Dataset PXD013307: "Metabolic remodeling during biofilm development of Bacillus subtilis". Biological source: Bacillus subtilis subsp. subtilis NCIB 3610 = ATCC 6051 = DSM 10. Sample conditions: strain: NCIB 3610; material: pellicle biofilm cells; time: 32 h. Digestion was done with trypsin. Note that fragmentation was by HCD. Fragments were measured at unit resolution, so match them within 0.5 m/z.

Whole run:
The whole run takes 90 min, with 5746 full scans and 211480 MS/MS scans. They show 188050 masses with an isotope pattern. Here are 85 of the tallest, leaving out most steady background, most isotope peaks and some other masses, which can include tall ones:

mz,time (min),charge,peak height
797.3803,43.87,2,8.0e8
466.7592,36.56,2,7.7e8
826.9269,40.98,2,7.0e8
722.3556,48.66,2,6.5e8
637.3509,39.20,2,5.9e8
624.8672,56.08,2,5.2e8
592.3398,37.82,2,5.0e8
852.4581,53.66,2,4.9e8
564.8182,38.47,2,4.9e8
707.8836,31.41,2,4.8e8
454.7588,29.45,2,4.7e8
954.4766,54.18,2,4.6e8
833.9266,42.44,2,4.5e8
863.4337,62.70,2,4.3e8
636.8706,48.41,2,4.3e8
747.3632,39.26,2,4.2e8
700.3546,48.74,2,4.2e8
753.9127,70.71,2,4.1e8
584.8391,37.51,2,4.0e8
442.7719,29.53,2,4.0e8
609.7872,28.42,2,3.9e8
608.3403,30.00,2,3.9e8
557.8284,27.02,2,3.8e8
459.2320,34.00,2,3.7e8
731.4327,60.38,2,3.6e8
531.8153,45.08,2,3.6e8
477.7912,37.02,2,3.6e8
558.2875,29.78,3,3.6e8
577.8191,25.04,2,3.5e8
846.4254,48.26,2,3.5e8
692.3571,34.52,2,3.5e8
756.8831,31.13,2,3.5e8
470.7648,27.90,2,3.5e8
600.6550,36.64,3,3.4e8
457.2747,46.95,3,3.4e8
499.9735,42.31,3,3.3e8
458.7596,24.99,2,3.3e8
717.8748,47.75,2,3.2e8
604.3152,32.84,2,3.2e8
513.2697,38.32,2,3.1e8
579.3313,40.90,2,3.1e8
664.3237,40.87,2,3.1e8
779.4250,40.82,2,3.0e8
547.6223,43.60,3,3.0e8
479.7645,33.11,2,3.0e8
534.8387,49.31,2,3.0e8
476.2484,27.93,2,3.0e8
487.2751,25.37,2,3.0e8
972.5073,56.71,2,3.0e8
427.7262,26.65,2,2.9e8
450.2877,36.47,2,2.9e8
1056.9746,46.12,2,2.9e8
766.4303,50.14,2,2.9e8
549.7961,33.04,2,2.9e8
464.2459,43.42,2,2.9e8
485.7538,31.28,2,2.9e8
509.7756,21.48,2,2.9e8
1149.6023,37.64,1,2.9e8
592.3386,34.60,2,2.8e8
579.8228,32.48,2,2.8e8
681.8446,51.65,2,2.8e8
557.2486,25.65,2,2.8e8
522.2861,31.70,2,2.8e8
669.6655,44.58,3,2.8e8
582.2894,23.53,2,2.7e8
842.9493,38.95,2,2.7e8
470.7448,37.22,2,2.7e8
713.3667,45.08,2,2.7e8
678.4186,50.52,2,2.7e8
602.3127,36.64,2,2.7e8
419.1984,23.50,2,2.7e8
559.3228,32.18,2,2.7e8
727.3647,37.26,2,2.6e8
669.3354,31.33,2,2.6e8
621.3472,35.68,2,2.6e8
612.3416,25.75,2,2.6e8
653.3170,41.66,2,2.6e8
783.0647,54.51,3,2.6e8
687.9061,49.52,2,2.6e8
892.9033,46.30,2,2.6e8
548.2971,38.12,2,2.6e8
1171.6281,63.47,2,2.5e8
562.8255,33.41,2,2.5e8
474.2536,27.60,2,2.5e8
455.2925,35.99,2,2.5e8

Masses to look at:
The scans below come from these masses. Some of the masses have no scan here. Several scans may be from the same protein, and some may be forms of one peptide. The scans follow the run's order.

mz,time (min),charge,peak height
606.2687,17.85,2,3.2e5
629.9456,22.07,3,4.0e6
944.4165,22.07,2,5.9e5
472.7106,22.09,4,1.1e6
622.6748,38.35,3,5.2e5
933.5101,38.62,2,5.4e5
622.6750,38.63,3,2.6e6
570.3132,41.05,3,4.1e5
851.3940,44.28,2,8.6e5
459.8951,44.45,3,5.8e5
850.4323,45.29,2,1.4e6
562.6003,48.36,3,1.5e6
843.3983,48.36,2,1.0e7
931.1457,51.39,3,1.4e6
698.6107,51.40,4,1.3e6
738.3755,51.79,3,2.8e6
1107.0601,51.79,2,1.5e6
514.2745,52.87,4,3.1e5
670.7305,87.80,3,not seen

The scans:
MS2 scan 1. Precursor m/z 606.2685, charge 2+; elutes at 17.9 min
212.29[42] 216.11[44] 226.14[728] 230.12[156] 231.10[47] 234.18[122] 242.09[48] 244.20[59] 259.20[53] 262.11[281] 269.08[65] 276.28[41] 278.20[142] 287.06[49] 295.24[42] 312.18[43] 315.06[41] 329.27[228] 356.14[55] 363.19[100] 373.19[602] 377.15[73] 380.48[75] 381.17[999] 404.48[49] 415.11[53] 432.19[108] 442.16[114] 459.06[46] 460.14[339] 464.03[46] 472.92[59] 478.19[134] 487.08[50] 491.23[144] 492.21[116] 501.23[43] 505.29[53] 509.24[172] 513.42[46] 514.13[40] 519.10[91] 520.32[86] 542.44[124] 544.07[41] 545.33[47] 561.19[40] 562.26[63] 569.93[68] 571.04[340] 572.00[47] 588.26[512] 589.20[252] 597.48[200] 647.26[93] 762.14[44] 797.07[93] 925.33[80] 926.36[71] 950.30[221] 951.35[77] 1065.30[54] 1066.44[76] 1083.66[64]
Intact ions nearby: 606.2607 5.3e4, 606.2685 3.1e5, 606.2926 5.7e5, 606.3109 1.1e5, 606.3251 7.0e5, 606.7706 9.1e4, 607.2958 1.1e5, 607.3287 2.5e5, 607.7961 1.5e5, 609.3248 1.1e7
Possible sequences:
- AGGTYDRNDDK, probability 99%
Annotation:
y2 262.11
y3 377.15
y4 491.23
y5 647.26
y7 925.33
y9^2 542.44
y10^2 571.04
b4 287.06
b9 950.30
y2-H2O 244.20
y9-NH3 1066.44
b4-H2O 269.08
b5-H2O 432.19
a4 259.20
prec-H2O^2 597.48
b9+i 951.35

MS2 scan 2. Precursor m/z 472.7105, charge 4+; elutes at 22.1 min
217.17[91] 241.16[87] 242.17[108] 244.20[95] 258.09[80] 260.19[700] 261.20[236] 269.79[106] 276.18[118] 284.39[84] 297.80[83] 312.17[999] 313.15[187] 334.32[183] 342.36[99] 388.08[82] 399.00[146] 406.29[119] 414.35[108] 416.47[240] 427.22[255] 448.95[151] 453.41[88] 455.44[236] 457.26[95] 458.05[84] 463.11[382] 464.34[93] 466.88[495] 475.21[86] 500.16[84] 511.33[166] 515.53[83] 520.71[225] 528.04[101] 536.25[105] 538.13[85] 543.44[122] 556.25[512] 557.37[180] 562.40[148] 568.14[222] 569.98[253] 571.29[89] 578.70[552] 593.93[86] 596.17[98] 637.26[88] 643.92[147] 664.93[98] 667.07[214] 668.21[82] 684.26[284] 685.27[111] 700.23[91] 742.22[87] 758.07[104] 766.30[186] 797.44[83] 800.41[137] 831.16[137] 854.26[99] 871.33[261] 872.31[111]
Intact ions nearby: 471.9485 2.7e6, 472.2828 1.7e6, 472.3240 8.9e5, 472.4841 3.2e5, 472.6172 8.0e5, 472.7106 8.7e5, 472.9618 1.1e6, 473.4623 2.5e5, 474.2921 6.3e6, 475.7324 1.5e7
Possible sequences:
- GEGNGDRIEEFQEDHR, probability 99%
Annotation:
y2 312.17
y3 427.22
y4 556.25
y5 684.26
b3 244.20
b12^2 667.07
y4+i 557.37
y5+i 685.27

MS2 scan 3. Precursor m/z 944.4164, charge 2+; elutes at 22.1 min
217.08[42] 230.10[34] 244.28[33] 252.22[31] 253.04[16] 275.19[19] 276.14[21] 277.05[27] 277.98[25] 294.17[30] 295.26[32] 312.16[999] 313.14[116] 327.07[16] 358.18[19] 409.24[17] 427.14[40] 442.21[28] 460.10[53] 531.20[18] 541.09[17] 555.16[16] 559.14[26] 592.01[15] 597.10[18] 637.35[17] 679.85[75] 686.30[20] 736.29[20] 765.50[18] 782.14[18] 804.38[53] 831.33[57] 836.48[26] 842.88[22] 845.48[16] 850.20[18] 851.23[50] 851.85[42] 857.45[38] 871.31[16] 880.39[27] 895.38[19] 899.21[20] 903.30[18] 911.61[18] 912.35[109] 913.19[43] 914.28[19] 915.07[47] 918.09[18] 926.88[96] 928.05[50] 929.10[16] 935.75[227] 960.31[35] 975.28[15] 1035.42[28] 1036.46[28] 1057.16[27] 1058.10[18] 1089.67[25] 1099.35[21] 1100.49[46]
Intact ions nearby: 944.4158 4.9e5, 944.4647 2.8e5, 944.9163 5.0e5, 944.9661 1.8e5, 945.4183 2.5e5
Possible sequences:
- GEGNGDRIEEFQEDHR, probability 99%
Annotation:
y2 312.16
y3 427.14
y6 831.33
y7 960.31
y10^2 679.85
y2-H2O 294.17

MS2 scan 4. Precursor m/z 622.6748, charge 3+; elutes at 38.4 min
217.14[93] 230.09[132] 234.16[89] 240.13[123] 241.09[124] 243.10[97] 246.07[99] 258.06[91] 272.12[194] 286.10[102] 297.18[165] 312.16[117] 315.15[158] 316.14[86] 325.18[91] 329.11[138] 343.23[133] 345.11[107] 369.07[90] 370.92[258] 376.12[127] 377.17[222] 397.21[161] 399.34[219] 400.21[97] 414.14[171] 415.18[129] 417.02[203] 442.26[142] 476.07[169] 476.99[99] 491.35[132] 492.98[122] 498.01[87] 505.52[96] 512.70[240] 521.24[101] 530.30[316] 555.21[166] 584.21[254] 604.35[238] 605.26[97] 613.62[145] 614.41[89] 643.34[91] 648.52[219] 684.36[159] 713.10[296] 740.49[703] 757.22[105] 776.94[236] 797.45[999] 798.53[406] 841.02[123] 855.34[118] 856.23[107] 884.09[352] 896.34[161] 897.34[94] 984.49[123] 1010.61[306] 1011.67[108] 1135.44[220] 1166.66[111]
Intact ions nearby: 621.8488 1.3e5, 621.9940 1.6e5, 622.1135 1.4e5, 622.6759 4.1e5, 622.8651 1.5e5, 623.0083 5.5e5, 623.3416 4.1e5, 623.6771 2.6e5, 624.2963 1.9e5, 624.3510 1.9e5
Possible sequences:
- VGN[Deamidated]GLEEGVNVGPIINKR, probability 80%
Annotation:
y4 530.30
y5 643.34
y6 740.49
y7 797.45
y9 1010.61
y11 1166.66
y12^2 648.52
y13^2 713.10
y16^2 855.34
y17^2 884.09
b3 272.12
b4 329.11
b5 442.26
b8 757.22
y6^2 or y10^3 370.92
y7+i 798.53
y9+i 1011.67

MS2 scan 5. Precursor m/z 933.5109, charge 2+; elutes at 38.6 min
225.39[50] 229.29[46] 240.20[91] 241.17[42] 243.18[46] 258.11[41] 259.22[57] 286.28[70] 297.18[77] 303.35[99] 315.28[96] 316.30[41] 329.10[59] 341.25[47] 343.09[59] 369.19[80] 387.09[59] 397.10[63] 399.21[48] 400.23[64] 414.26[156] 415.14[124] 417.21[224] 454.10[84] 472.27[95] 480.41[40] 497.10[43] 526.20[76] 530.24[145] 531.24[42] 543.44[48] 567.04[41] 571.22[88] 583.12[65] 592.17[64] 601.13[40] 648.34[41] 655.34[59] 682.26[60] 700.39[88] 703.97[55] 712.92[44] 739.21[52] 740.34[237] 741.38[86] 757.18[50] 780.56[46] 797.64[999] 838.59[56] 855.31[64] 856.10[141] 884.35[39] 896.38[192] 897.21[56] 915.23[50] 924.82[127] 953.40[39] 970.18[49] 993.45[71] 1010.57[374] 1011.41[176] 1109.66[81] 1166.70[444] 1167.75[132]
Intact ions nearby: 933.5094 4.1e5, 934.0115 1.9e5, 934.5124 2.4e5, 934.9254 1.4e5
Possible sequences:
- VGN[Deamidated]GLEEGVNVGPIINKR, probability 90%
Annotation:
y2 303.35
y3 417.21
y4 530.24
y7 797.64
y8 896.38
y9 1010.57
y10 1109.66
y11 1166.70
y12^2 648.34
y13^2 712.92
b4 329.10
b6 571.22
b7 700.39
b8 757.18
y3-H2O 399.21
y3-NH3 400.23
y7-NH3 780.56
y9-NH3 993.45
b7-H2O 682.26
b8-H2O 739.21
b10-NH3 953.40
a5 414.26
y6 or b8-NH3 740.34
y4+i 531.24
y8+i 897.21
y9+i 1011.41
y11+i 1167.75

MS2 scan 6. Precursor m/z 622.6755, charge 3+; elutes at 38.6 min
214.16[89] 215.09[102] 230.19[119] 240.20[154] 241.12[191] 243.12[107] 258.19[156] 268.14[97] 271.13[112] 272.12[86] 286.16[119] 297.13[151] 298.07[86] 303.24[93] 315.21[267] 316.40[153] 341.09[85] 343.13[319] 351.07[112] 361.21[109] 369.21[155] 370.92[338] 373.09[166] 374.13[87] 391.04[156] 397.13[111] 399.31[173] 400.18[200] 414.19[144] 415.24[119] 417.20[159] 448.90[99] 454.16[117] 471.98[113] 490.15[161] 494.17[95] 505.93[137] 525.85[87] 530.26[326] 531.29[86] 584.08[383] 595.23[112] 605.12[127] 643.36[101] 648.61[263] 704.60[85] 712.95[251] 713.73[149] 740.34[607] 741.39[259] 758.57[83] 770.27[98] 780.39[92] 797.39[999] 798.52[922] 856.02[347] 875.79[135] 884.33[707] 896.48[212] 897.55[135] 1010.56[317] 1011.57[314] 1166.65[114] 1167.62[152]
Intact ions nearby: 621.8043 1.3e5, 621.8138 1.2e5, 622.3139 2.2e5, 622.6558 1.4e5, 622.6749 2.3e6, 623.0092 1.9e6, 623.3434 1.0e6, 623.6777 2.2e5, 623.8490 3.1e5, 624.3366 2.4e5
Possible sequences:
- VGN[Deamidated]GLEEGVNVGPIINKR, probability 50%
- VGNGLEEGVN[Deamidated]VGPIINKR, probability 35%
These differ only in where the modification sits.
Annotation for the first candidate:
y2 303.24
y3 417.20
y4 530.26
y5 643.36
y6 740.34
y7 797.39
y8 896.48
y8^2 448.90
y9 1010.56
y9^2 505.93
y11 1166.65
y11^2 584.08
y12^2 648.61
y13^2 712.95
y17^2 884.33
y3-NH3 400.18
y7-NH3 780.39
a5 414.19
y2-NH3 or b6^2 286.16
y6^2 or y10^3 370.92
y4+i 531.29
y6+i 741.39
y8+i 897.55

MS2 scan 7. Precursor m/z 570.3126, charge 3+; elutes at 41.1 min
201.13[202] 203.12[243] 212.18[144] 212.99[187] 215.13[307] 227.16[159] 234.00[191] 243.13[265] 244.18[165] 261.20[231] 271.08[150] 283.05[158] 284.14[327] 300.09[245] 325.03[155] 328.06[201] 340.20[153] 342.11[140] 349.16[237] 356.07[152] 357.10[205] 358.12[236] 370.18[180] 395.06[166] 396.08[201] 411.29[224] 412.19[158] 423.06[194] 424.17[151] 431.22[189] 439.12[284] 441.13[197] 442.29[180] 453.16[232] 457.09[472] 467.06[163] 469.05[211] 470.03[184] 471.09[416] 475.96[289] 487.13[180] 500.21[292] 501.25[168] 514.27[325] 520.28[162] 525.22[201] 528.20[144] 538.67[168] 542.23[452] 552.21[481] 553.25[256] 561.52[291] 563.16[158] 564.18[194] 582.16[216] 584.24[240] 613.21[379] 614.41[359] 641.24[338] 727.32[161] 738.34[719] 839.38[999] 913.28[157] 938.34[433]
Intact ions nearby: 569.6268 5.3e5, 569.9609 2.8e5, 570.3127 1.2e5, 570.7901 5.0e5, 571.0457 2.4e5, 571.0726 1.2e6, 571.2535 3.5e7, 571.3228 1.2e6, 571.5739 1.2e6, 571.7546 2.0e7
Possible sequences:
- VGNGLEEGVNVGPIINK, probability 90%
Annotation:
y2 261.20
y4 487.13
y5 584.24
y6 641.24
b3 271.08
b4 328.06
b5 441.13
b6-H2O 552.21
a3 or y2-H2O 243.13

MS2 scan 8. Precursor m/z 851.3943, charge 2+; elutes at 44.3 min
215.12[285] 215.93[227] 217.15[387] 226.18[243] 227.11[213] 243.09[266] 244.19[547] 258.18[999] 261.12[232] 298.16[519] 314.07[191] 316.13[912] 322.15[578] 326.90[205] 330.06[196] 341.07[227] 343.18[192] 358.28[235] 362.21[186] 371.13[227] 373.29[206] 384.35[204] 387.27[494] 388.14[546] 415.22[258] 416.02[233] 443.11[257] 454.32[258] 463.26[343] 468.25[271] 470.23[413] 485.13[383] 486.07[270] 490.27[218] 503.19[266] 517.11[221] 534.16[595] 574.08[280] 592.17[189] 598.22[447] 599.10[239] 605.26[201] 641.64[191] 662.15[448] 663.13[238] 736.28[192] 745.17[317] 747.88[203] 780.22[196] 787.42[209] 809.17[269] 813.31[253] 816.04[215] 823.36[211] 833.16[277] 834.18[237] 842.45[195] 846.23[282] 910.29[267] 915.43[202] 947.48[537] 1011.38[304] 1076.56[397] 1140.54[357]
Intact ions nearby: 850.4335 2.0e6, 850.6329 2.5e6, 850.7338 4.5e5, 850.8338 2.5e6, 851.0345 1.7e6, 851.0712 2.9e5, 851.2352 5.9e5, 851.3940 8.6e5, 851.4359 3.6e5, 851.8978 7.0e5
Possible sequences:
- VTDVFETTFGAPDM[Oxidation]R, probability 99%
Annotation:
y2 322.15
y4 534.16
y5 605.26
y6 662.15
y8 910.29
y9 1011.38
y10 1140.54
b3 316.13
b4 415.22
b3-H2O 298.16
prec-H2O^2 842.45
y6+i 663.13

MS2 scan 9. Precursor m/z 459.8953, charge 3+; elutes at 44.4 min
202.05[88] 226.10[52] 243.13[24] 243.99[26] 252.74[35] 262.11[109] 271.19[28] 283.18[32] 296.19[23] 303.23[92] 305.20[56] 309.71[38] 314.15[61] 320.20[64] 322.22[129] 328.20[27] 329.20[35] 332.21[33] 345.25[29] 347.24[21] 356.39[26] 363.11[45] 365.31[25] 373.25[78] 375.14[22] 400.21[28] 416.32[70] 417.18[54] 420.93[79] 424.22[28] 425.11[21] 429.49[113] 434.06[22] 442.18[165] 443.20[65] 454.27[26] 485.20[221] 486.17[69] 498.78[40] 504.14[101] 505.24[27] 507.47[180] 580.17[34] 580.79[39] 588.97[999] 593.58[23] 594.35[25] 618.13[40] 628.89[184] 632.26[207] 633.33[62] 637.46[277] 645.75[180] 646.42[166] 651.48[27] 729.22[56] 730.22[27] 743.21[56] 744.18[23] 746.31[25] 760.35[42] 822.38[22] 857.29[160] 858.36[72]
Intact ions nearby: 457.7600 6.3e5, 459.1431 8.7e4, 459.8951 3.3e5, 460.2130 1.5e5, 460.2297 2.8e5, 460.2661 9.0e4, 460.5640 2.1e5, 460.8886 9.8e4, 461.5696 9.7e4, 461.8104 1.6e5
Possible sequences: unidentified

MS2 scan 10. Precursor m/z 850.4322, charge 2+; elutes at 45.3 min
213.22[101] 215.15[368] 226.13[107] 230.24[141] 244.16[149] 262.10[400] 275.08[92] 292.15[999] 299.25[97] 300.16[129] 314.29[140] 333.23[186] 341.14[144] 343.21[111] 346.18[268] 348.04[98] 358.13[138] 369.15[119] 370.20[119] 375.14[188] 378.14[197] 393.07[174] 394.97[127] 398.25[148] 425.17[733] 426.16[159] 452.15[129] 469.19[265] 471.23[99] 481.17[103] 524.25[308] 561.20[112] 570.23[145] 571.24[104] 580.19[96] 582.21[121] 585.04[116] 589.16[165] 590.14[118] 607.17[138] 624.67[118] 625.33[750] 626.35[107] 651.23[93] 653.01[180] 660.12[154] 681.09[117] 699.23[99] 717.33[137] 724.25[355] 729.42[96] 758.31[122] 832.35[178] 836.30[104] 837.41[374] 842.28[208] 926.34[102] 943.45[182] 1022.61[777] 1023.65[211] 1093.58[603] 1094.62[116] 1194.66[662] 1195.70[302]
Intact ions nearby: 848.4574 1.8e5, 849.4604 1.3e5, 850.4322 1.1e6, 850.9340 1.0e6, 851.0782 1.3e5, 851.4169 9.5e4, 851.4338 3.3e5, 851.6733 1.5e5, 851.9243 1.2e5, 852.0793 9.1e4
Possible sequences:
- DVYQTAGQLVTVYDK, probability 99%
Annotation:
y2 262.10
y3 425.17
y4 524.25
y5 625.33
y6 724.25
y7 837.41
y9 1022.61
y10 1093.58
y11 1194.66
b2 215.15
b3 378.14
b5 607.17
b5-H2O 589.16
b7-H2O 717.33
y3+i 426.16
y5+i 626.35
y9+i 1023.65
y10+i 1094.62
y11+i 1195.70

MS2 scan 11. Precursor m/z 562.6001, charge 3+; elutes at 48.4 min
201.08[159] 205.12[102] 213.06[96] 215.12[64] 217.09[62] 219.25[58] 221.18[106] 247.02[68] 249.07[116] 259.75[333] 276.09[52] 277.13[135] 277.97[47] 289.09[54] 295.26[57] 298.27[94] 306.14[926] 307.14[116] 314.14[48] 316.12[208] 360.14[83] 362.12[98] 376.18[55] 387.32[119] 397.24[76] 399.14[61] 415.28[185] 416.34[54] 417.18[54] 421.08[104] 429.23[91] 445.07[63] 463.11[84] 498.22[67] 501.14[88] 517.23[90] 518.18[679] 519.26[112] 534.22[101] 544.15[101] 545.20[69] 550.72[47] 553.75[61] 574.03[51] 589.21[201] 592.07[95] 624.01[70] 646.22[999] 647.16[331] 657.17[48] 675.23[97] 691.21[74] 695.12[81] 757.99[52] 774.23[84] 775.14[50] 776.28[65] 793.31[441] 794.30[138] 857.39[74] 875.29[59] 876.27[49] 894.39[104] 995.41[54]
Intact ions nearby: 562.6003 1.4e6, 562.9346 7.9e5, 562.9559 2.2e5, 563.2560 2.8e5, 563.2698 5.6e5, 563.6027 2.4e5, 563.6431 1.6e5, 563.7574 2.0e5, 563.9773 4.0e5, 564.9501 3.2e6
Compared with scan 8, the neutral mass is about 16.00 Da lighter. Recurring here: that scan's b3 and b4. Moved by the same mass: scan 8's y2 to 306.14, y4 to 518.18, y5 to 589.21, y6 to 646.22, y8 to 894.39.
Possible sequences:
- VTDVFETTFGAPDMR, probability 99%
Annotation:
y2 306.14
y3 421.08
y4 518.18
y4^2 259.75
y5 589.21
y5^2 295.26
y6 646.22
y7 793.31
y8 894.39
y9 995.41
y9^2 498.22
b2 201.08
b3 316.12
b4 415.28
b6 691.21
y2-NH3 289.09
y4-NH3 501.14
y7-NH3 776.28
y10-H2O^2 553.75
b5-H2O 544.15
a5 534.22
b4+i 416.34
y4+i 519.26
y6+i 647.16
y7+i 794.30

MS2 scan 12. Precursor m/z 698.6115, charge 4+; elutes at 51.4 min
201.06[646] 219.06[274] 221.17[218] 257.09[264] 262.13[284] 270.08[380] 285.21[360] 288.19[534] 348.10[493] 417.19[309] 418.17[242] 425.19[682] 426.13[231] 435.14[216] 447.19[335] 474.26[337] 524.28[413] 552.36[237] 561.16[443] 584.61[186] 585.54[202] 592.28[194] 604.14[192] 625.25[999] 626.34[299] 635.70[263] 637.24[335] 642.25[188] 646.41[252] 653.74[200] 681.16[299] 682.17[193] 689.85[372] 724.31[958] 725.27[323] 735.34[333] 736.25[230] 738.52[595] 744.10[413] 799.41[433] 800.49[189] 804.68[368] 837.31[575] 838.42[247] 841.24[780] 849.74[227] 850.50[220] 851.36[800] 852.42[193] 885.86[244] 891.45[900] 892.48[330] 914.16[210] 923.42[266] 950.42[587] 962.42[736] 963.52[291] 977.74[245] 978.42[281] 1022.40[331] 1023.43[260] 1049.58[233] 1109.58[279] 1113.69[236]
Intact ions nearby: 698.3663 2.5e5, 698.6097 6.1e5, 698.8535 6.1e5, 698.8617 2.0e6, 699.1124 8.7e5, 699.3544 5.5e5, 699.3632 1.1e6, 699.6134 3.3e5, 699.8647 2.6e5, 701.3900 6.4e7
Against scan 10, the neutral mass is about 1091.57 Da heavier. Shared peaks include that scan's y2, y3, y4, y5, y6, y7 and y9.
Possible sequences:
- SLYSKDELRDVYQTAGQLVTVYDK, probability 99%
Annotation:
y2 262.13
y3 425.19
y4 524.28
y5 625.25
y6 724.31
y7 837.31
y9 1022.40
y18^2 1049.58
y19^3 738.52
b2 201.06
b11^2 653.74
b12^2 735.34
b13^2 799.41
b15^2 885.86
b16^2 914.16
b17^2 978.42
y3+i 426.13
y5+i 626.34
y6+i 725.27
y7+i 838.42
y9+i 1023.43

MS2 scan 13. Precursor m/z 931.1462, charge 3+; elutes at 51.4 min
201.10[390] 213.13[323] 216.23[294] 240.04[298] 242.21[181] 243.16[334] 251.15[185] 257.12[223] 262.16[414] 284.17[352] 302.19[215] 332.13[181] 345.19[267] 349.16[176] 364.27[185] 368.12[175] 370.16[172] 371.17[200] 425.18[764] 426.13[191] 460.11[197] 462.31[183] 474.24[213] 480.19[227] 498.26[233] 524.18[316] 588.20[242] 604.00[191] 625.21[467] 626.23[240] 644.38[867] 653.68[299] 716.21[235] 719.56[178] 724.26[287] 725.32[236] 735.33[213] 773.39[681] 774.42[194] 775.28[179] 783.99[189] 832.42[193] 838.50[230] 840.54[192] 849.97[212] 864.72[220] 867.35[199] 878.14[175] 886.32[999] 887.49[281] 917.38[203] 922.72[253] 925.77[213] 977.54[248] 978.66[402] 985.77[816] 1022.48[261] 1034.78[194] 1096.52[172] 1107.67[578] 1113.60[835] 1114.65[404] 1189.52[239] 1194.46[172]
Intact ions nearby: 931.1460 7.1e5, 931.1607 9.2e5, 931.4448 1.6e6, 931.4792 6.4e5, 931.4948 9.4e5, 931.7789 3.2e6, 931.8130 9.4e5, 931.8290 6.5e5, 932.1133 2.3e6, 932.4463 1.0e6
The same neutral mass as scan 12, at another charge and at about the same time. The peaks in common include scan 12's b2, b12^2, y2, y3, y4, y5, y6 and y9.
Possible sequences:
- SLYSKDELRDVYQTAGQLVTVYDK, probability 99%
Annotation:
y2 262.16
y3 425.18
y3^2 213.13
y4 524.18
y5 625.21
y6 724.26
y9 1022.48
y11 1194.46
y22^3 864.72
b2 201.10
b3 364.27
b12^2 735.33
b14^2 849.97
b18^2 1034.78
b10-H2O 1189.52
y3+i 426.13
y5+i 626.23

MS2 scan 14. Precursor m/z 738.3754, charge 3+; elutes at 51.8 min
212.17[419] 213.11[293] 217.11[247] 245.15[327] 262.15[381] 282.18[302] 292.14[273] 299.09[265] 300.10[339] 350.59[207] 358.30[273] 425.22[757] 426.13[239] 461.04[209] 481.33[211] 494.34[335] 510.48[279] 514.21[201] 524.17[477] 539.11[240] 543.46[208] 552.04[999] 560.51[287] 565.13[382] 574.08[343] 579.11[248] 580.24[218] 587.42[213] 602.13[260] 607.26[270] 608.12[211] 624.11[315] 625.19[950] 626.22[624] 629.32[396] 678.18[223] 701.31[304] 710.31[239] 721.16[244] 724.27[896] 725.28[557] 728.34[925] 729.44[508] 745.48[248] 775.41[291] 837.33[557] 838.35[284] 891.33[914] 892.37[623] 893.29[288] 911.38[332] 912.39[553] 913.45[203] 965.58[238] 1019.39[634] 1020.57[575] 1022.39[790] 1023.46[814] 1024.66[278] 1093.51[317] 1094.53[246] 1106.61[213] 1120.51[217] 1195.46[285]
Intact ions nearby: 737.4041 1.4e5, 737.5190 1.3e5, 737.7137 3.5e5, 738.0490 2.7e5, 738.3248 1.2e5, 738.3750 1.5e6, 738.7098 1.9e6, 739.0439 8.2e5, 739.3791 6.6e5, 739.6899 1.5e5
Against scan 10, the neutral mass is about 513.25 Da heavier. The peaks in common include that scan's y2, y3, y4, y5, y6, y7, y9 and y10. Shifted by that mass: scan 10's b2 to 728.34 (b6 here), b3 to 891.33 (b7 here), b5 to 1120.51 (b9 here).
Possible sequences:
- DELRDVYQTAGQLVTVYDK, probability 99%
Annotation:
y2 262.15
y3 425.22
y4 524.17
y5 625.19
y6 724.27
y7 837.33
y8 965.58
y9 1022.39
y10 1093.51
b2 245.15
b4 514.21
b5 629.32
b6 728.34
b7 891.33
b8 1019.39
b8^2 510.48
b9 1120.51
b9^2 560.51
b13^2 745.48
y5-H2O 607.26
b6-H2O 710.31
b10-H2O^2 587.42
a2 217.11
y3+i 426.13
b6+i 729.44
y7+i 838.35
b7+i 892.37
y10+i 1094.53

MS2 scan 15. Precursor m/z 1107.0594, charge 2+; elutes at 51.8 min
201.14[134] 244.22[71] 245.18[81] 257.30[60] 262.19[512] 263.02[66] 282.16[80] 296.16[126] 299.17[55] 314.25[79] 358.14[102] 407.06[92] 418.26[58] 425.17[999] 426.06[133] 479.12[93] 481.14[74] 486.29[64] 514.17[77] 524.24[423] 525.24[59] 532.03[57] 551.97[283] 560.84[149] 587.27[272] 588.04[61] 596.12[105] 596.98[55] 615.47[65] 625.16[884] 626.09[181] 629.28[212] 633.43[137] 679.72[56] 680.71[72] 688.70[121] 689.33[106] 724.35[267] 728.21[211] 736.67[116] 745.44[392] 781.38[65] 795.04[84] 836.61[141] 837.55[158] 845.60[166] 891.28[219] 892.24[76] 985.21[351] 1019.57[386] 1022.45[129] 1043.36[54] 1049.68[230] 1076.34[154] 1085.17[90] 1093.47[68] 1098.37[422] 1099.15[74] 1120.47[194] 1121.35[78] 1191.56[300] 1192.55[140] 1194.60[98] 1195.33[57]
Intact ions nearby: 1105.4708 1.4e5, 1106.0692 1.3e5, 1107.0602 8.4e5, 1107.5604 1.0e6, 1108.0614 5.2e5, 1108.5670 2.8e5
Same neutral mass as scan 14, at another charge and at about the same time. Recurring here: that scan's y2, y3, y4, y5, y6, y7, y9 and y10.
Possible sequences:
- DELRDVYQTAGQLVTVYDK, probability 99%
Annotation:
y2 262.19
y3 425.17
y4 524.24
y5 625.16
y6 724.35
y7 837.55
y9 1022.45
y10 1093.47
y11 1194.60
y17^2 985.21
y18^2 1049.68
b3 358.14
b4 514.17
b5 629.28
b6 728.21
b7 891.28
b8 1019.57
b9 1120.47
b9^2 560.84
b10 1191.56
b13^2 745.44
b14^2 795.04
b15^2 845.60
y2-H2O 244.22
a4 486.29
b2 or y2-NH3 245.18
prec-H2O^2 1098.37
y3+i 426.06
y4+i 525.24
y5+i 626.09
b7+i 892.24
b9+i 1121.35
b10+i 1192.55

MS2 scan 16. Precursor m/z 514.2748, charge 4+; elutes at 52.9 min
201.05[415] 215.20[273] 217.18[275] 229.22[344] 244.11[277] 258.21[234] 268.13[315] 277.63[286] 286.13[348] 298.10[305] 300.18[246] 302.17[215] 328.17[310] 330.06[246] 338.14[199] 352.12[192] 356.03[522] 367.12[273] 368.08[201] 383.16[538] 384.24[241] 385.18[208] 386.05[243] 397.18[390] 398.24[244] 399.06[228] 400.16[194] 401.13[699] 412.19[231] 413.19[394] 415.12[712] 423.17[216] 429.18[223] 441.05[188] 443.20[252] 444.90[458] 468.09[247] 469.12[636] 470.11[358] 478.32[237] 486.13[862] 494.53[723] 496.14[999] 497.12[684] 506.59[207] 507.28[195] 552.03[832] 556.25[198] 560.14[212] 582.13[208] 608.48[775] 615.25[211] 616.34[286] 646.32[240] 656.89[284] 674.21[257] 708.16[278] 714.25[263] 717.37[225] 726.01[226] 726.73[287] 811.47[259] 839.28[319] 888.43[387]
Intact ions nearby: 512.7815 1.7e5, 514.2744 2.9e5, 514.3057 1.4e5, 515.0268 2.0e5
Possible sequences:
- SMHLISGLLDVDVNHYLK, probability 99%
Annotation:
y3 423.17
y4 560.14
y5 674.21
y7 888.43
y9^2 552.03
y10^2 608.48
b3 356.03
b4 469.12
b5 582.13
b8 839.28
b7-H2O 708.16
a3 328.17
b3-H2O or y5^2 338.14

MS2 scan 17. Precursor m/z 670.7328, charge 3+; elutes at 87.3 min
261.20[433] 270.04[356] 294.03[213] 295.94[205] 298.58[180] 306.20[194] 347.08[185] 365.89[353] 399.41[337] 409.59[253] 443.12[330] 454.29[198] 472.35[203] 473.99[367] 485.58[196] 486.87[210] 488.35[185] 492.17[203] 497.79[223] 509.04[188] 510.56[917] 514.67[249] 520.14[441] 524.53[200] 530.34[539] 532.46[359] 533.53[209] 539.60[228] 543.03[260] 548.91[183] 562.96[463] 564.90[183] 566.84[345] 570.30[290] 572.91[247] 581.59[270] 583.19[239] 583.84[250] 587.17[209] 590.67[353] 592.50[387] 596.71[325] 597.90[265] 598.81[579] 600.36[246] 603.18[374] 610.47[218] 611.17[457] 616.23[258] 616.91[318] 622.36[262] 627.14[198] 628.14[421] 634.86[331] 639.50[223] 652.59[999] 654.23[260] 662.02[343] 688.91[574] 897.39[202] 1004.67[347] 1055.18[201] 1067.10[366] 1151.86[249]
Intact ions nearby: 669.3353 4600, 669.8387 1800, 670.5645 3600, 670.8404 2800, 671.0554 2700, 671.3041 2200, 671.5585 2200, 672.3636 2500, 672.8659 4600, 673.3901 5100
Possible sequences: unknown

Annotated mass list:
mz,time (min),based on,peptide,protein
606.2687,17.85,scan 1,AGGTYDRNDDK,gabD
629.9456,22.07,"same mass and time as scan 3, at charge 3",GEGNGDRIEEFQEDHR,yhfF
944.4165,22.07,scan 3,GEGNGDRIEEFQEDHR,yhfF
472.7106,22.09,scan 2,GEGNGDRIEEFQEDHR,yhfF
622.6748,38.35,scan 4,VGN[Deamidated]GLEEGVNVGPIINKR (uncertain),"gabD, if the peptide is right"
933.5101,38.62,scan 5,VGN[Deamidated]GLEEGVNVGPIINKR,gabD
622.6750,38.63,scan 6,VGN[Deamidated]GLEEGVNVGPIINKR (site uncertain),gabD
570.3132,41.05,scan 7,VGNGLEEGVNVGPIINK,gabD
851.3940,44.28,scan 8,VTDVFETTFGAPDM[Oxidation]R,yhfF
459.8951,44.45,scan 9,not assigned,-
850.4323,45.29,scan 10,DVYQTAGQLVTVYDK,yhfF
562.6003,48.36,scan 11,VTDVFETTFGAPDMR,yhfF
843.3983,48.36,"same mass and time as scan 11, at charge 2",VTDVFETTFGAPDMR,yhfF
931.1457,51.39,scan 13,SLYSKDELRDVYQTAGQLVTVYDK,yhfF
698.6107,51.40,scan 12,SLYSKDELRDVYQTAGQLVTVYDK,yhfF
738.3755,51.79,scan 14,DELRDVYQTAGQLVTVYDK,yhfF
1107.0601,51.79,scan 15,DELRDVYQTAGQLVTVYDK,yhfF
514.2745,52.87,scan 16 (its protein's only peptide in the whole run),SMHLISGLLDVDVNHYLK,swrAA (rests on one peptide)
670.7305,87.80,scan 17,not assigned,-

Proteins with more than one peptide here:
- Scans 1, 5, 6 and 7: 3 peptides of Succinate-semialdehyde dehydrogenase [NADP(+)] (gabD, P94428). These scans cover residues 295-312 and 333-343 of its 462 residues. Scan 4 may belong here too.
- Scans 2, 3, 8, 10, 11, 12, 13, 14 and 15: 5 peptides of Uncharacterized protein YhfF (yhfF, O07604). These scans cover residues 39-62, 72-86 and 90-105 of its 135 residues.